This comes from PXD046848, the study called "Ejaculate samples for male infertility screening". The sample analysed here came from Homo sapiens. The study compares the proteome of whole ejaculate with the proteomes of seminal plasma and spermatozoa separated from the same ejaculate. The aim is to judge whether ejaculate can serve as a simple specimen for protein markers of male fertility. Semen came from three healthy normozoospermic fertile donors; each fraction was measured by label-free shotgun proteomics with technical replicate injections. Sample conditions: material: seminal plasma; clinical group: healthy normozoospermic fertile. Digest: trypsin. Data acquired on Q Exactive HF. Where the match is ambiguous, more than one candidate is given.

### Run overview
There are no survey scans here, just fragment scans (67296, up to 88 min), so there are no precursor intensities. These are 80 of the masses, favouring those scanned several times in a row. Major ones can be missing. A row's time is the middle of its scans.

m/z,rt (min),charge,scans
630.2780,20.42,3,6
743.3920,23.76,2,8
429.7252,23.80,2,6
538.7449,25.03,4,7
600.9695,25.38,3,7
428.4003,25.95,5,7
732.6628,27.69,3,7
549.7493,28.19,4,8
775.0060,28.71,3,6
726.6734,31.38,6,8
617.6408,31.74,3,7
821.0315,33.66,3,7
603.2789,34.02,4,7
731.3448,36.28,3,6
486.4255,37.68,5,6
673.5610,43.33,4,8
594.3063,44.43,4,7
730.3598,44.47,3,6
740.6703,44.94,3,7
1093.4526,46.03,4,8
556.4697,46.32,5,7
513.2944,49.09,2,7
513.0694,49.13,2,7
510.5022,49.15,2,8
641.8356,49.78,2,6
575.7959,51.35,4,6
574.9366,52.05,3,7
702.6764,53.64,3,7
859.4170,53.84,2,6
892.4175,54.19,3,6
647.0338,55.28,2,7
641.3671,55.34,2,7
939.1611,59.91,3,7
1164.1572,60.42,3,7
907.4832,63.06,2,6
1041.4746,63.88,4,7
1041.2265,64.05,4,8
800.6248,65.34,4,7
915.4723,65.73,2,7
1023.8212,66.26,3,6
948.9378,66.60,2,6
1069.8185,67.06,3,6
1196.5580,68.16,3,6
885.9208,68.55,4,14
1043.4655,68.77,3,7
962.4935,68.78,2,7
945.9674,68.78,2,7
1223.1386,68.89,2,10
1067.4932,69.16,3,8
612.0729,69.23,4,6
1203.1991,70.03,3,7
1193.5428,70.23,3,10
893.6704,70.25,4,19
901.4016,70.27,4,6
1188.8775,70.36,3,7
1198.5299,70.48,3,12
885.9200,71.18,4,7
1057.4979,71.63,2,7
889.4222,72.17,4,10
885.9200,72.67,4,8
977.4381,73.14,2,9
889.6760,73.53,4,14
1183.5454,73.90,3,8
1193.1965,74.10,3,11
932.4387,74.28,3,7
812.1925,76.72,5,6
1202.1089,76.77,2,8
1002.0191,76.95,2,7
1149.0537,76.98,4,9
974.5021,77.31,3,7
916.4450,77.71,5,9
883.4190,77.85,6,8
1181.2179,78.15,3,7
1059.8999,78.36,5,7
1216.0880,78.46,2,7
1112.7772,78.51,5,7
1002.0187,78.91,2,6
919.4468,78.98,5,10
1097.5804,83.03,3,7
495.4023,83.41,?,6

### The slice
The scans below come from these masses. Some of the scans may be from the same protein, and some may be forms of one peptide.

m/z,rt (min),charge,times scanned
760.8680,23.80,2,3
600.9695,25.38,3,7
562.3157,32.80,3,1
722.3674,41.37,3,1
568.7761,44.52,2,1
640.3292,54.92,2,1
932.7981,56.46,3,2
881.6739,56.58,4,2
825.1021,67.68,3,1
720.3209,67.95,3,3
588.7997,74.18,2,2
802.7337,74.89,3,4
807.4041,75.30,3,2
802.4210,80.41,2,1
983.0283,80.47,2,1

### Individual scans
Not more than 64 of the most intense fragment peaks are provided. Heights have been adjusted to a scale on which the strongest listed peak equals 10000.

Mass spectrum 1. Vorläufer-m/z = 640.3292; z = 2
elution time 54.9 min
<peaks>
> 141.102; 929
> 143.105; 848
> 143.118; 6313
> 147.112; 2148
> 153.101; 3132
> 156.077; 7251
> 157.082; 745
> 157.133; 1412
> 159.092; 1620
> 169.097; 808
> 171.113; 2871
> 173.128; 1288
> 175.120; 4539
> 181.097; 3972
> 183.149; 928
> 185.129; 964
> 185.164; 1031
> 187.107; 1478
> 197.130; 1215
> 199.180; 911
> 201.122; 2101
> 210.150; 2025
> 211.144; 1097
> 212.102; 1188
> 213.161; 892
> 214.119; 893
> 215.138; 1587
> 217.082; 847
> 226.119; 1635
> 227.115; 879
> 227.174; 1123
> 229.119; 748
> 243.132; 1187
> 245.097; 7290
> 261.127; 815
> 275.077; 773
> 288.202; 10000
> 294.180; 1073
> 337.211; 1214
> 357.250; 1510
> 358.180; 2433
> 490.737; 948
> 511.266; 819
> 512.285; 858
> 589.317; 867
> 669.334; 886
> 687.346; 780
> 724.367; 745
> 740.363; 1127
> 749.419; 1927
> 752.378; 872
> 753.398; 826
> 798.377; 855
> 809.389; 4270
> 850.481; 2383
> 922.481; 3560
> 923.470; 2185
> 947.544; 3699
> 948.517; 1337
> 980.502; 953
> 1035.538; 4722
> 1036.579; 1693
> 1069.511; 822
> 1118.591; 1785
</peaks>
Assignments: 159.092 W immonium, 175.120 y1+, 181.097 b2-CH4SO+, 245.097 b2+, 288.202 y2+, 294.180 b3-CH4SO+, 358.180 b3+, 589.317 y4+, 752.378 y5+, 809.389 y6+, 922.481 y7+
Putative peptide: PM[+15.9949]ILGYWDIR, probability 99%
Protein: Glutathione S-transferase Mu 1 (GSTM1, P09488)

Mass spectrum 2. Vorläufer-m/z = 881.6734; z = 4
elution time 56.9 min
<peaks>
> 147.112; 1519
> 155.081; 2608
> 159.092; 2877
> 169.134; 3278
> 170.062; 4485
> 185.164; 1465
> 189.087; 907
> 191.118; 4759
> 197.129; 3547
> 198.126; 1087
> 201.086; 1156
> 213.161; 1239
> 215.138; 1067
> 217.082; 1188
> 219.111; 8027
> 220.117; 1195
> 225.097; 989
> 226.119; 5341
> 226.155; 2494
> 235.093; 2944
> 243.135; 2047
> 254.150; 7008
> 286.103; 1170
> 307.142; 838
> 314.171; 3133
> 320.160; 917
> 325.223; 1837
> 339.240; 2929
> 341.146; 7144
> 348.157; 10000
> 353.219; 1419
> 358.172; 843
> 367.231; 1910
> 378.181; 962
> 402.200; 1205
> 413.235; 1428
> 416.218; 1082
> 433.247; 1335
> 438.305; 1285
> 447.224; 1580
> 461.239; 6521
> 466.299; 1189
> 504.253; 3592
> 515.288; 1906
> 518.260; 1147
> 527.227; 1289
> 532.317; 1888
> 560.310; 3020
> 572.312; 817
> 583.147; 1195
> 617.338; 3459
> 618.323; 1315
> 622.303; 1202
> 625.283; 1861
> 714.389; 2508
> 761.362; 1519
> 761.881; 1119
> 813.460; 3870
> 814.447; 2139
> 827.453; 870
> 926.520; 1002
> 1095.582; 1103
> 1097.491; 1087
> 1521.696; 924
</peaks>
Assignments: -
Putative peptide: no reliable match

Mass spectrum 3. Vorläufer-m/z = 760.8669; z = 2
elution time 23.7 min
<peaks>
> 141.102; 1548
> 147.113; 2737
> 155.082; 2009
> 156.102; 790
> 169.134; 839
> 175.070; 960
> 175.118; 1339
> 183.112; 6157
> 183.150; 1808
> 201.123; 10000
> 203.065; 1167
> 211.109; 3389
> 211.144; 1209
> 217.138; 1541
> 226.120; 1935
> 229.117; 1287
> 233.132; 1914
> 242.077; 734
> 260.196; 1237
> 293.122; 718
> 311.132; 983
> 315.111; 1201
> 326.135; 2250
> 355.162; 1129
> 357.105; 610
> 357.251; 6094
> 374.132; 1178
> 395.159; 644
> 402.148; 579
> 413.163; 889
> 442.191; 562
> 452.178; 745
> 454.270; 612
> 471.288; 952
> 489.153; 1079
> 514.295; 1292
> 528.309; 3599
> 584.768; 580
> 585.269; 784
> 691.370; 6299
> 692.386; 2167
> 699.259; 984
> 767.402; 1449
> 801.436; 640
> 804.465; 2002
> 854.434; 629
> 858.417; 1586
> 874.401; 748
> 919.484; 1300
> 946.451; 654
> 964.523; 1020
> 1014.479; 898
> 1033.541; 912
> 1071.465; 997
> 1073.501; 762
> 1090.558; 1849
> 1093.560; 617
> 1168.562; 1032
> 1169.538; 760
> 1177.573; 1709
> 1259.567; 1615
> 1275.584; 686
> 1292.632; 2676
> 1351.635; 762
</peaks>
Assignments: 147.113 y1+, 175.070 internal DS-CO, 183.150 internal PI-CO, 201.123 a2+, 203.065 internal DS, 211.109 b2-H2O+, 211.144 internal PI, 229.117 b2+, 260.196 y2+, 326.135 b3-H2O+, 357.251 y3+, 374.132 internal DSGN, 413.163 b4-H2O+, 454.270 y4-NH3+, 471.288 y4+, 528.309 y5+, 691.370 y6+, 699.259 b7-H2O+, 804.465 y7+, 919.484 y8+, 1033.541 y9+, 1090.558 y10+, 1177.573 y11+, 1275.584 y12-NH3+, 1292.632 y12+
Putative peptide: EVDSGNDIYGNPIK, probability 99%
Protein: Metalloproteinase inhibitor 2 (TIMP2, P16035)

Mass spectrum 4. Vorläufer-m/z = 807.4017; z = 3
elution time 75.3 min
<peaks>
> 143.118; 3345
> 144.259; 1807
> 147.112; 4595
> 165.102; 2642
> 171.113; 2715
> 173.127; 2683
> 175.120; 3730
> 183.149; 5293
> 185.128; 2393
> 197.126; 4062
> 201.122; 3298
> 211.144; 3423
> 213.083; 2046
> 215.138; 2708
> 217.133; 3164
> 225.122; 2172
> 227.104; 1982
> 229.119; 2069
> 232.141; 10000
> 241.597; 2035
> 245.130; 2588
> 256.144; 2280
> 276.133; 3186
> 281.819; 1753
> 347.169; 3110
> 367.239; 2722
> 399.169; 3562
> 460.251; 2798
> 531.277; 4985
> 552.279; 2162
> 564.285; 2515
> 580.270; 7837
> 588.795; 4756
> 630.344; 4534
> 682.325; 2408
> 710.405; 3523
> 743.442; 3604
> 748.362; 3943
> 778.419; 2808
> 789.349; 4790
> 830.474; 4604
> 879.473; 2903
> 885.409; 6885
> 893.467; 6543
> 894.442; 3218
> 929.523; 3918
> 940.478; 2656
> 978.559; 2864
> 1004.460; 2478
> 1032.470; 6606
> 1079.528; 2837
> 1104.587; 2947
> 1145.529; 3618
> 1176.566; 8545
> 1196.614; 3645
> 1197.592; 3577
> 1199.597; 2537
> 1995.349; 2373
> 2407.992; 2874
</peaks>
Assignments: 147.112 y1+, 531.277 y9-H2O++, 564.285 y5+, 588.795 y10++, 778.419 y7+, 885.409 b7+, 893.467 y8+, 1004.460 a8+, 1032.470 b8+, 1079.528 y9+, 1145.529 b9+, 1176.566 y10+
Putative peptide: MHITLC[+71.0371]DFIVPWDTLSTTQK, probability 35%
Protein: Metalloproteinase inhibitor 2 (TIMP2, P16035), if the peptide is right

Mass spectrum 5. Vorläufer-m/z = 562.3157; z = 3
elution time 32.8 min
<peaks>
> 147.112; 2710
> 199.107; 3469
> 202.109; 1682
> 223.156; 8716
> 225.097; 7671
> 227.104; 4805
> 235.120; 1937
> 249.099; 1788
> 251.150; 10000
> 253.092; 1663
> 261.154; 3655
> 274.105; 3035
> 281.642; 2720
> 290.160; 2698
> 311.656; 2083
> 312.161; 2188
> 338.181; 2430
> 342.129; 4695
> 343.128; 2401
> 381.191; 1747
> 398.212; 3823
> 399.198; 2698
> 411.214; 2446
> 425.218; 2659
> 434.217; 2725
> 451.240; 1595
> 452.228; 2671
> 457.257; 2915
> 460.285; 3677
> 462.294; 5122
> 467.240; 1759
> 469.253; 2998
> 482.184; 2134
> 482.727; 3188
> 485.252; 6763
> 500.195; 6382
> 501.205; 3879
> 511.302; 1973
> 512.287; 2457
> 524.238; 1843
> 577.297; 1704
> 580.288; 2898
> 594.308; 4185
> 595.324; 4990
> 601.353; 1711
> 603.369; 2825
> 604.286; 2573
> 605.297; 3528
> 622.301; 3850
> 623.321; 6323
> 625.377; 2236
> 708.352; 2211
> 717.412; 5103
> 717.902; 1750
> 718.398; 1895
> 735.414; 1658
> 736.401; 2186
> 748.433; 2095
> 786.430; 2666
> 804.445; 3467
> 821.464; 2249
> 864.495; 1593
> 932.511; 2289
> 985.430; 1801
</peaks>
Assignments: -
Putative peptide: no confident match

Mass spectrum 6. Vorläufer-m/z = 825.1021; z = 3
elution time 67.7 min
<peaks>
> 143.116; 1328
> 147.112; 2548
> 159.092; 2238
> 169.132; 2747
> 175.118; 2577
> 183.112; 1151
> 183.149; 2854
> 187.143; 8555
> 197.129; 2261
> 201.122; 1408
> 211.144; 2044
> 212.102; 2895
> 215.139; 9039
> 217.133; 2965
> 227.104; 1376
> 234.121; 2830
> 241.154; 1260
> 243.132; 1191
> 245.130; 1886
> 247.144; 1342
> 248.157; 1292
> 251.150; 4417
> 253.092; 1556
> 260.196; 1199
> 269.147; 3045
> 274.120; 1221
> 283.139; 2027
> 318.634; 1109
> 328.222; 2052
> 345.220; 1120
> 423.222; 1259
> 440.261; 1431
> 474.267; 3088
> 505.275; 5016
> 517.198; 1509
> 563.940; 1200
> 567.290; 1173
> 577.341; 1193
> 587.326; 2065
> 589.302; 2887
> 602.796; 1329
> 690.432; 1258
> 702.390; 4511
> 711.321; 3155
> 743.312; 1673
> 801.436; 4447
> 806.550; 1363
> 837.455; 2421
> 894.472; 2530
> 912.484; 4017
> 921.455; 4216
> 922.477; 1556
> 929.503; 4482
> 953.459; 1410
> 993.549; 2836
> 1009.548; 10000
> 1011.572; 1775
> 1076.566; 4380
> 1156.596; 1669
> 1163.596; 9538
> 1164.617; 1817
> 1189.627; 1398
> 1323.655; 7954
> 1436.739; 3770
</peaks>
Assignments: 175.118 y1+, 217.133 b4-H2O++, 251.150 b2+, 283.139 internal PNA, 423.222 internal PPVE, 440.261 y4+, 505.275 y9++, 567.290 b11++, 587.326 y5+, 602.796 b12++, 894.472 y8-H2O+, 912.484 y8+, 922.477 b9+, 1009.548 y9+, 1156.596 y10+
Putative peptide: LHLSGIDAN[+0.9840]PNALFPPVEFPAPR, probability 50% or LHLSGIDANPN[+0.9840]ALFPPVEFPAPR, probability 30%
Positional isomers that this scan does not fully resolve.
Protein: Fatty acid synthase (FASN, P49327)

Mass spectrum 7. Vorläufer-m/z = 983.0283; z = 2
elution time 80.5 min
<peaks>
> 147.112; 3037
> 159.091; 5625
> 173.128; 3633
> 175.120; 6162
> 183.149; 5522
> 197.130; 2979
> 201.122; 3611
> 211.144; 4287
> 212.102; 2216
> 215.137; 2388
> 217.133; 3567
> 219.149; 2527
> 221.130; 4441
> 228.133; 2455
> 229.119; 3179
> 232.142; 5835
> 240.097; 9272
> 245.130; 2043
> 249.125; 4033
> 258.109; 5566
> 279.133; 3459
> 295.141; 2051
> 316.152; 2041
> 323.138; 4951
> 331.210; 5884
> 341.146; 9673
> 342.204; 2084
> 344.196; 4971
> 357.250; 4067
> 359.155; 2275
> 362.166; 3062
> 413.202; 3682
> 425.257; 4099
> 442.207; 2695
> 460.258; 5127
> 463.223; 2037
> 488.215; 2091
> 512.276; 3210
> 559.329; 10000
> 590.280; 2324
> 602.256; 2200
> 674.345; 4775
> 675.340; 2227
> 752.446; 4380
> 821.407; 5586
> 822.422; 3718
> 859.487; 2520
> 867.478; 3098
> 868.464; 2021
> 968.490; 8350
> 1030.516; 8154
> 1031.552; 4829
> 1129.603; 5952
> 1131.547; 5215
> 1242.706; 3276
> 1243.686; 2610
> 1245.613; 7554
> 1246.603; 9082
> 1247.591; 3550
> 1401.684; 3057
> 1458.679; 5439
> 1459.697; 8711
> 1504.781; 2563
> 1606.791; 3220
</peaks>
Assignments: 175.120 y1+, 197.130 b2-H2O+, 215.137 b2+, 344.196 b3-H2O+, 425.257 y3+, 752.446 y6+, 867.478 y7+, 1030.516 y8+, 1129.603 y9+, 1242.706 y10+, 1504.781 y12+
Putative peptide: ITFVDFLVYDVLDLHR, probability 99%
Protein: Glutathione S-transferase Mu 1 (GSTM1, P09488)
Probable second peptide in the scan: EQTFGGVNYFFDVEVGR/2 at m/z 982.46, with 232.142 y2+, 258.109 b2+, 331.210 y3+, 359.155 b3+, 674.345 y6+, 968.490 y8+, 1131.547 y9+, 1401.684 y12+

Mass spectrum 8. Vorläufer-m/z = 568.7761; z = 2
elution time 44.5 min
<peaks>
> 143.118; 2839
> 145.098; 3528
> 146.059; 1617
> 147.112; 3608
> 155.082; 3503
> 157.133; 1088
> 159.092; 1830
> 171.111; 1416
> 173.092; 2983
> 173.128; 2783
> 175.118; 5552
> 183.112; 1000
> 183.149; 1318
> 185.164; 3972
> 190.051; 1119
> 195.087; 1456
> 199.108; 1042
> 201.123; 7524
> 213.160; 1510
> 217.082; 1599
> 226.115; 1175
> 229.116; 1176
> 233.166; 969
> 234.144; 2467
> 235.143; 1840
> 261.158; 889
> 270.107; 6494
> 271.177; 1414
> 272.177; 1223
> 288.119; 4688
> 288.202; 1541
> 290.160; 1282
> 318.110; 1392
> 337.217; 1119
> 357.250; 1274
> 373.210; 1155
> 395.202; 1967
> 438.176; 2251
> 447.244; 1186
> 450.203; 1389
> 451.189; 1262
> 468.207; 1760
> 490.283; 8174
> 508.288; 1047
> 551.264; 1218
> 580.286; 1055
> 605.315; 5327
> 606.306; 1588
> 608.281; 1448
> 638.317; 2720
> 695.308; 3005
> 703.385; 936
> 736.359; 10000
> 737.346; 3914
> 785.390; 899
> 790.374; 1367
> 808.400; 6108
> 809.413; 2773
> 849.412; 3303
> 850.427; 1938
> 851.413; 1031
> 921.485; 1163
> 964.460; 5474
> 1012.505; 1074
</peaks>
Assignments: 145.098 a2+, 155.082 b2-H2O+, 173.092 b2+, 175.118 y1+, 270.107 b3-H2O+, 271.177 y2-NH3+, 288.119 b3+, 288.202 y2+, 318.110 internal MDA, 490.283 y4+, 605.315 y5+, 736.359 y6+, 964.460 y8+
Putative peptide: ATDIMDAMLR, probability 99%
Protein: A-kinase anchor protein 3 (AKAP3, O75969)

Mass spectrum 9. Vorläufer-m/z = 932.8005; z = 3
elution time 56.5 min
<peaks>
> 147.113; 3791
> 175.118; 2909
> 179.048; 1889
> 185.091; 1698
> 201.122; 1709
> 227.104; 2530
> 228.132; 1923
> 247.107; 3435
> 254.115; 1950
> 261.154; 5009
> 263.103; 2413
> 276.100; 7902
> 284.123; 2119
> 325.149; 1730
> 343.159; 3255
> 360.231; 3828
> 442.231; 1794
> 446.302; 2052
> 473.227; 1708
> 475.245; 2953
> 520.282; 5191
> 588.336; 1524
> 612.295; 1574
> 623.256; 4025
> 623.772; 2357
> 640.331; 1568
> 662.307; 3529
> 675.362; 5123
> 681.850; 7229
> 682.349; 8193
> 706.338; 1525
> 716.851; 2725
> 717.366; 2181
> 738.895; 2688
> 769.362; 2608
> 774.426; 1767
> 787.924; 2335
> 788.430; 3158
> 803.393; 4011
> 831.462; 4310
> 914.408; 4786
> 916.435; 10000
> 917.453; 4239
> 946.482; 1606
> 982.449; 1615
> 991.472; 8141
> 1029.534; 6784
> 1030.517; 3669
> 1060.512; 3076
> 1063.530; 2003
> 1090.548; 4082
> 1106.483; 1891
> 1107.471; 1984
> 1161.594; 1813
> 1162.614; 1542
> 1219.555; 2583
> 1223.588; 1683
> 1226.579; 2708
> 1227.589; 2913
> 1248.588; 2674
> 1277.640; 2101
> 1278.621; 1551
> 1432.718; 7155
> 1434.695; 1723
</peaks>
Assignments: 147.113 y1+, 261.154 y3+, 284.123 b3+, 343.159 internal APSS, 360.231 y4+, 442.231 internal PSSAV, 475.245 y5+, 588.336 y6+, 640.331 b6+, 675.362 y7+, 716.851 y15++, 769.362 b7+, 774.426 y8+, 831.462 y9+, 916.435 b8+, 991.472 y10+, 1029.534 b9+, 1090.548 y11+, 1161.594 y12+, 1432.718 y15+
Putative peptide: GPEKDIEFIYTAPSSAVC[+57.0215]GVSLDVGGK, probability 99%
Protein: Metalloproteinase inhibitor 2 (TIMP2, P16035)

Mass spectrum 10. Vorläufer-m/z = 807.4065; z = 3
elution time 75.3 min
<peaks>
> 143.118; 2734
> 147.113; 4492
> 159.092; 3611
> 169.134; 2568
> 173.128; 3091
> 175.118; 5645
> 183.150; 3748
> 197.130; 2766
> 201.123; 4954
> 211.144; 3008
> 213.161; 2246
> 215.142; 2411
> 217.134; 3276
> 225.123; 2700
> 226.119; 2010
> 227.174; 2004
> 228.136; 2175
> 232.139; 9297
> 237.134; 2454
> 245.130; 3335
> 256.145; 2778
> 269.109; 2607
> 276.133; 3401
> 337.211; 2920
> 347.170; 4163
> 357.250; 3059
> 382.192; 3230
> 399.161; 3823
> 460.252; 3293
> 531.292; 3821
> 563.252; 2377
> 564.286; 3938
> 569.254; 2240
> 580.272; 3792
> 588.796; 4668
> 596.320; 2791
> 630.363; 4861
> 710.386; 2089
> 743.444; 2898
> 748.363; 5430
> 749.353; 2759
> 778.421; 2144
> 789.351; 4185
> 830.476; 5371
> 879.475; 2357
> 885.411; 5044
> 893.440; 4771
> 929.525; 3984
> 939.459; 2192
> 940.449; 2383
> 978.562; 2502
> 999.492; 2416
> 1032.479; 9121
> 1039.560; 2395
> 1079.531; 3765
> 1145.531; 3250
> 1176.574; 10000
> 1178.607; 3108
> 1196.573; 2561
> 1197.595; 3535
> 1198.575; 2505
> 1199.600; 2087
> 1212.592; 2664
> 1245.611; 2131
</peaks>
Assignments: -
Putative peptide: unknown

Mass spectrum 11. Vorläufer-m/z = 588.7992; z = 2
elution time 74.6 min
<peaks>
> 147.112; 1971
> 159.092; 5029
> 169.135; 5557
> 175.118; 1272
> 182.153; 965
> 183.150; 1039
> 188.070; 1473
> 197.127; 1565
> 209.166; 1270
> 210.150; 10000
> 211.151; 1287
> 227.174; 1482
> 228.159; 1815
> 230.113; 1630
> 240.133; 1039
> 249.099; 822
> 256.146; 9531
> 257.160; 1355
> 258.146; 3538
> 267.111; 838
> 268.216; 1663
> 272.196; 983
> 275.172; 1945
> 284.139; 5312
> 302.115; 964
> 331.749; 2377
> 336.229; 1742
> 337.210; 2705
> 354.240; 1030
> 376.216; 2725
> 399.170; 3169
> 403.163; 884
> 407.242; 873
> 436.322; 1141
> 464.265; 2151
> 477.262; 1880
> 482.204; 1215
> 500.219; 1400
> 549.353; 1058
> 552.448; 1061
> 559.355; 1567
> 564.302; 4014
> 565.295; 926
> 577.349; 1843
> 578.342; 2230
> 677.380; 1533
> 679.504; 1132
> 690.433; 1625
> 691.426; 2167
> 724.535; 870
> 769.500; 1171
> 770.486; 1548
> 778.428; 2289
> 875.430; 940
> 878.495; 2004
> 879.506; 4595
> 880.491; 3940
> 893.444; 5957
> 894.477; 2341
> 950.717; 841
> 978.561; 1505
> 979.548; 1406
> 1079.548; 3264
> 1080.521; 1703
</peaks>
Assignments: 147.112 y1+, 159.092 W immonium, 256.146 a2+, 257.160 y2-H2O+, 258.146 y2-NH3+, 275.172 y2+, 284.139 b2+, 376.216 y3+, 399.170 b3+, 403.163 internal WDT, 477.262 y4+, 482.204 b4-H2O+, 500.219 b4+, 564.302 y5+, 677.380 y6+, 778.428 y7+, 875.430 y8-H2O+, 893.444 y8+, 1079.548 y9+
Putative peptide: PWDTLSTTQK, probability 99%
Protein: Metalloproteinase inhibitor 2 (TIMP2, P16035)

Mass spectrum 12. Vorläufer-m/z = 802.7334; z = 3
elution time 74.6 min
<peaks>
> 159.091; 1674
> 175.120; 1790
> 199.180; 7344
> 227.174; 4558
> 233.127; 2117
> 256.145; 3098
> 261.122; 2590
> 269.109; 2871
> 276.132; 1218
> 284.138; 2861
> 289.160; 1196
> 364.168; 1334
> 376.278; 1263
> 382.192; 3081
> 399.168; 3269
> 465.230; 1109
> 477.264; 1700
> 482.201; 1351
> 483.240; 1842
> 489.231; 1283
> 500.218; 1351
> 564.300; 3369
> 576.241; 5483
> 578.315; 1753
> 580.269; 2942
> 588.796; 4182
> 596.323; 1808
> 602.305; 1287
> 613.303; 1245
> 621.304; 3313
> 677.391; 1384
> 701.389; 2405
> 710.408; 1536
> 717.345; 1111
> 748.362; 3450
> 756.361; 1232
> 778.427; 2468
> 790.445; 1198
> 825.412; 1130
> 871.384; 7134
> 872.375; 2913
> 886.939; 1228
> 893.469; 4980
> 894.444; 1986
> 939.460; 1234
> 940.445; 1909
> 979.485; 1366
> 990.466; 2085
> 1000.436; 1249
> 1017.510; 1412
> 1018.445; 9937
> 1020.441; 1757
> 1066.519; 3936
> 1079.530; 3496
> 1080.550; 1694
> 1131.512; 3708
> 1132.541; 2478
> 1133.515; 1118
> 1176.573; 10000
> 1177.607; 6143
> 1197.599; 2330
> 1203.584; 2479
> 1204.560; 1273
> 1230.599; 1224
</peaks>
Against scan 11, the neutral mass is about 1229.59 Da heavier. Shared peaks include that scan's y4+, y5+, y6+, y7+ and y9+.
Assignments: 159.091 W immonium, 256.145 internal PW-CO, 269.109 b2+, 284.138 internal PW, 382.192 b3+, 399.168 internal PWD, 465.230 b4-H2O+, 477.264 y4+, 483.240 b4+, 500.218 internal PWDT, 564.300 y5+, 578.315 b5-H2O+, 588.796 y10++, 596.323 b5+, 613.303 internal PWDTL, 677.391 y6+, 748.362 b12-H2O++, 756.361 b6+, 778.427 y7+, 871.384 b7+, 893.469 y8+, 1000.436 b8-H2O+, 1018.445 b8+, 1066.519 b18++, 1079.530 y9+, 1131.512 b9+, 1176.573 y10+, 1230.599 b10+
Putative peptide: MHITLC[+57.0215]DFIVPWDTLSTTQK, probability 99%
Protein: Metalloproteinase inhibitor 2 (TIMP2, P16035)

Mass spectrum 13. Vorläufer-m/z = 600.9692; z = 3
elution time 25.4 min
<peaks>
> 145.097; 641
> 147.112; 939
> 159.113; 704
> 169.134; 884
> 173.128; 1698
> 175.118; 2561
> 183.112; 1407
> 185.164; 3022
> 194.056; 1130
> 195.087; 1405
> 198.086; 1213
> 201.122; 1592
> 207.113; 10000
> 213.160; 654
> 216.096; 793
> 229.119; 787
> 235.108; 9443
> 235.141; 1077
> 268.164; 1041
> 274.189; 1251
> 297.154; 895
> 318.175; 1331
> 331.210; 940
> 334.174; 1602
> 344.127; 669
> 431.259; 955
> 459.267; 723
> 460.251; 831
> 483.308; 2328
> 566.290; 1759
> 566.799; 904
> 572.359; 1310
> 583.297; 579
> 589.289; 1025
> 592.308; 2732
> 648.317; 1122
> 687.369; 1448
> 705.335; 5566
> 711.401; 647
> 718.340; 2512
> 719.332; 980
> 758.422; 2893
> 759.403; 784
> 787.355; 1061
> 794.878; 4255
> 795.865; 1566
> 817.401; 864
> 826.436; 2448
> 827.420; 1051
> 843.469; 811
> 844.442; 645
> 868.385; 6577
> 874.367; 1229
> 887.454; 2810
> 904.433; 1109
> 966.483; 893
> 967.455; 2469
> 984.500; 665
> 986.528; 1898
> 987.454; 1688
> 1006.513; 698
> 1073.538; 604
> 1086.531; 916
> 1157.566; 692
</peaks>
Assignments: -
Putative peptide: no reliable match
Seems to contain ions of: SFVYGGC[+57.0215]LGNK/2 at m/z 601.29, with 147.112 y1+, 235.108 b2+, 318.175 y3+, 334.174 b3+, 431.259 y4+, 648.317 y6+, 705.335 y7+

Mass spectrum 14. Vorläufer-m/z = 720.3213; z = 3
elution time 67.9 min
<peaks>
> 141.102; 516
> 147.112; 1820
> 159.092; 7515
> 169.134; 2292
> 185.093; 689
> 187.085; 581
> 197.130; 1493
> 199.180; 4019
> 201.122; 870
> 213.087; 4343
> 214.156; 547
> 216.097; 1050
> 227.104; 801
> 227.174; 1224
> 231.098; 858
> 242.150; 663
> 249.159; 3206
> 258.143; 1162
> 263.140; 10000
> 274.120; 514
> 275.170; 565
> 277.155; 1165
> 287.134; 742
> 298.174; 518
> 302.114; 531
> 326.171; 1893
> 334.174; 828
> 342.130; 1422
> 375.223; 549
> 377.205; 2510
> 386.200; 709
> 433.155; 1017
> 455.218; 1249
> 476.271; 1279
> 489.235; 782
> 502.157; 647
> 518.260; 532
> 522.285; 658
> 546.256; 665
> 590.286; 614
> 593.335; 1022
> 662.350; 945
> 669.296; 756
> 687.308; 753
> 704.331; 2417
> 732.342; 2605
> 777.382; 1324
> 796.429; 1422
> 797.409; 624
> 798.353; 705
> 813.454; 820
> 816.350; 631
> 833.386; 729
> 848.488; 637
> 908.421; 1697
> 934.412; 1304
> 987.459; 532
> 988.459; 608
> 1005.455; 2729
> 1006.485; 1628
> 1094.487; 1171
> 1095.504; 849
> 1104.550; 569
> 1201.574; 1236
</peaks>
Assignments: 147.112 y1+, 159.092 W immonium, 249.159 a2+, 258.143 y2-H2O+, 277.155 b2+, 342.130 internal PDE, 377.205 y3+, 433.155 internal WMD, 476.271 y4+, 502.157 internal PDEC[+57.0215], 662.350 y5+, 777.382 y6+, 908.421 y7+, 1094.487 y8+
Putative peptide: YISSPDEC[+57.0215]LWMDWVTEK, probability 99%
Protein: Metalloproteinase inhibitor 2 (TIMP2, P16035)

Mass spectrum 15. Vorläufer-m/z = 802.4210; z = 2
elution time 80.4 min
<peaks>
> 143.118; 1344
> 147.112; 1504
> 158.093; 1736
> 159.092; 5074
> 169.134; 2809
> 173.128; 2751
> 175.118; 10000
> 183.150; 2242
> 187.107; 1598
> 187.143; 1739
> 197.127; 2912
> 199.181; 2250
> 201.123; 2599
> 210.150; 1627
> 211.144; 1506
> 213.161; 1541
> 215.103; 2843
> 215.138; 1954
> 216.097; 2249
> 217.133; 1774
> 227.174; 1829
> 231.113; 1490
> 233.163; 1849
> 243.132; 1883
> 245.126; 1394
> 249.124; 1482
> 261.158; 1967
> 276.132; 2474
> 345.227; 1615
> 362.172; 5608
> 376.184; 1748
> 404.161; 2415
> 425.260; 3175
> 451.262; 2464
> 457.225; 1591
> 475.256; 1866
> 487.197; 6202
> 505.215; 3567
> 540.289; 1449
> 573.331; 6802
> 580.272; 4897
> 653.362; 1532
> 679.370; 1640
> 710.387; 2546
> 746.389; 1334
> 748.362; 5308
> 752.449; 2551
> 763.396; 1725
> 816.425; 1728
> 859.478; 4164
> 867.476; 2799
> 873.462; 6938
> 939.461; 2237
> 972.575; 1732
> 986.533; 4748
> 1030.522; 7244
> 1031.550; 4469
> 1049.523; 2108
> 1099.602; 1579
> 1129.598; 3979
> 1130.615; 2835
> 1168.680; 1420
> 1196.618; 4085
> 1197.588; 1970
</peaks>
Against scan 7, the neutral mass is about 361.21 Da lighter. The peaks in common include scan 7's y1+, y3+, y6+, y7+, y8+ and y9+.
Assignments: 158.093 y1-NH3+, 175.118 y1+, 187.107 a2+, 215.103 b2+, 362.172 b3+, 376.184 internal DFL, 425.260 y3+, 475.256 b4+, 540.289 y4+, 653.362 y5+, 752.449 y6+, 867.476 y7+, 1030.522 y8+, 1129.598 y9+
Putative peptide: VDFLVYDVLDLHR, probability 90%
Protein: Glutathione S-transferase Mu 1 (GSTM1, P09488)

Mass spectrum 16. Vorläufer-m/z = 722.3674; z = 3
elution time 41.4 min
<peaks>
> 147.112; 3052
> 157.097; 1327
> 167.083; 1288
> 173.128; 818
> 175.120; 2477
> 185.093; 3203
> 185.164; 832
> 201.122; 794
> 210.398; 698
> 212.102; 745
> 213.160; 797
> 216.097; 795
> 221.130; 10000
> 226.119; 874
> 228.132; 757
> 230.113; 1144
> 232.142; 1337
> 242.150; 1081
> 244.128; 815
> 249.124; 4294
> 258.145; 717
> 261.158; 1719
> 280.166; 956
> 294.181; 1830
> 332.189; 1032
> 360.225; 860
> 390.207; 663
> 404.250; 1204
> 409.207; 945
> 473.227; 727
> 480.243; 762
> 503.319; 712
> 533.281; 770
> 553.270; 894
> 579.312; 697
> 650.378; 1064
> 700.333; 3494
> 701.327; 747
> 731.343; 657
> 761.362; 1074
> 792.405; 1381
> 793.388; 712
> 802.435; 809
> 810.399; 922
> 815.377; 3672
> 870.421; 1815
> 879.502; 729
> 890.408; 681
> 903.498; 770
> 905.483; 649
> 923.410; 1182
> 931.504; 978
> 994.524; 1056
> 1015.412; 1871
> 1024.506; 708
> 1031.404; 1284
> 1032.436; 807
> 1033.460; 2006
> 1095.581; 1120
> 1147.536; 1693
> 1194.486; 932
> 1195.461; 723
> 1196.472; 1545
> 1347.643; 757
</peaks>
Assignments: 147.112 y1+, 228.132 b2+, 404.250 y4+, 503.319 y5+, 533.281 b5-H2O+, 650.378 y6+, 792.405 b8-H2O+, 793.388 b8-NH3+, 810.399 b8+, 879.502 y8+, 905.483 b9-H2O+, 994.524 y9+, 1095.581 y10+
Putative peptide: NLHSVTGTLM[+15.9949]TDTQFVSAVK, probability 90%
Protein: A-kinase anchor protein 3 (AKAP3, O75969)

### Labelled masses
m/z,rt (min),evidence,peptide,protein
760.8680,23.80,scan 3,EVDSGNDIYGNPIK,TIMP2
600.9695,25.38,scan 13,no label,-
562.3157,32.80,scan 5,no label,-
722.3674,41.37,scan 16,NLHSVTGTLM[+15.9949]TDTQFVSAVK,AKAP3
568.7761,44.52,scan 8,ATDIMDAMLR,AKAP3
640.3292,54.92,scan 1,PM[+15.9949]ILGYWDIR,GSTM1
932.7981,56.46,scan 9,GPEKDIEFIYTAPSSAVC[+57.0215]GVSLDVGGK,TIMP2
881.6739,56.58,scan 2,no label,-
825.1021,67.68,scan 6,LHLSGIDAN[+0.9840]PNALFPPVEFPAPR (site uncertain),FASN
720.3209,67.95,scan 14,YISSPDEC[+57.0215]LWMDWVTEK,TIMP2
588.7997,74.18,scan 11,PWDTLSTTQK,TIMP2
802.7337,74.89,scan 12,MHITLC[+57.0215]DFIVPWDTLSTTQK,TIMP2
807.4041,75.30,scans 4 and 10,MHITLC[+71.0371]DFIVPWDTLSTTQK (only a guess),"TIMP2, if the peptide is right"
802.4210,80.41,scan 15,VDFLVYDVLDLHR,GSTM1
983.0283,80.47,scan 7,ITFVDFLVYDVLDLHR,GSTM1

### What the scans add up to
- Scans 1, 7 and 15: 3 peptides of Glutathione S-transferase Mu 1 (GSTM1, P09488). These scans cover residues 2-11 and 153-168 of its 218 residues.
- Scans 3, 9, 11, 12 and 14: 5 peptides of Metalloproteinase inhibitor 2 (TIMP2, P16035). These scans cover residues 54-67, 81-107, 122-141 and 165-181 of its 220 residues. Scan 4 may belong here too.
- Scans 8 and 16: 2 peptides of A-kinase anchor protein 3 (AKAP3, O75969). These scans cover residues 340-359 and 370-379 of its 853 residues.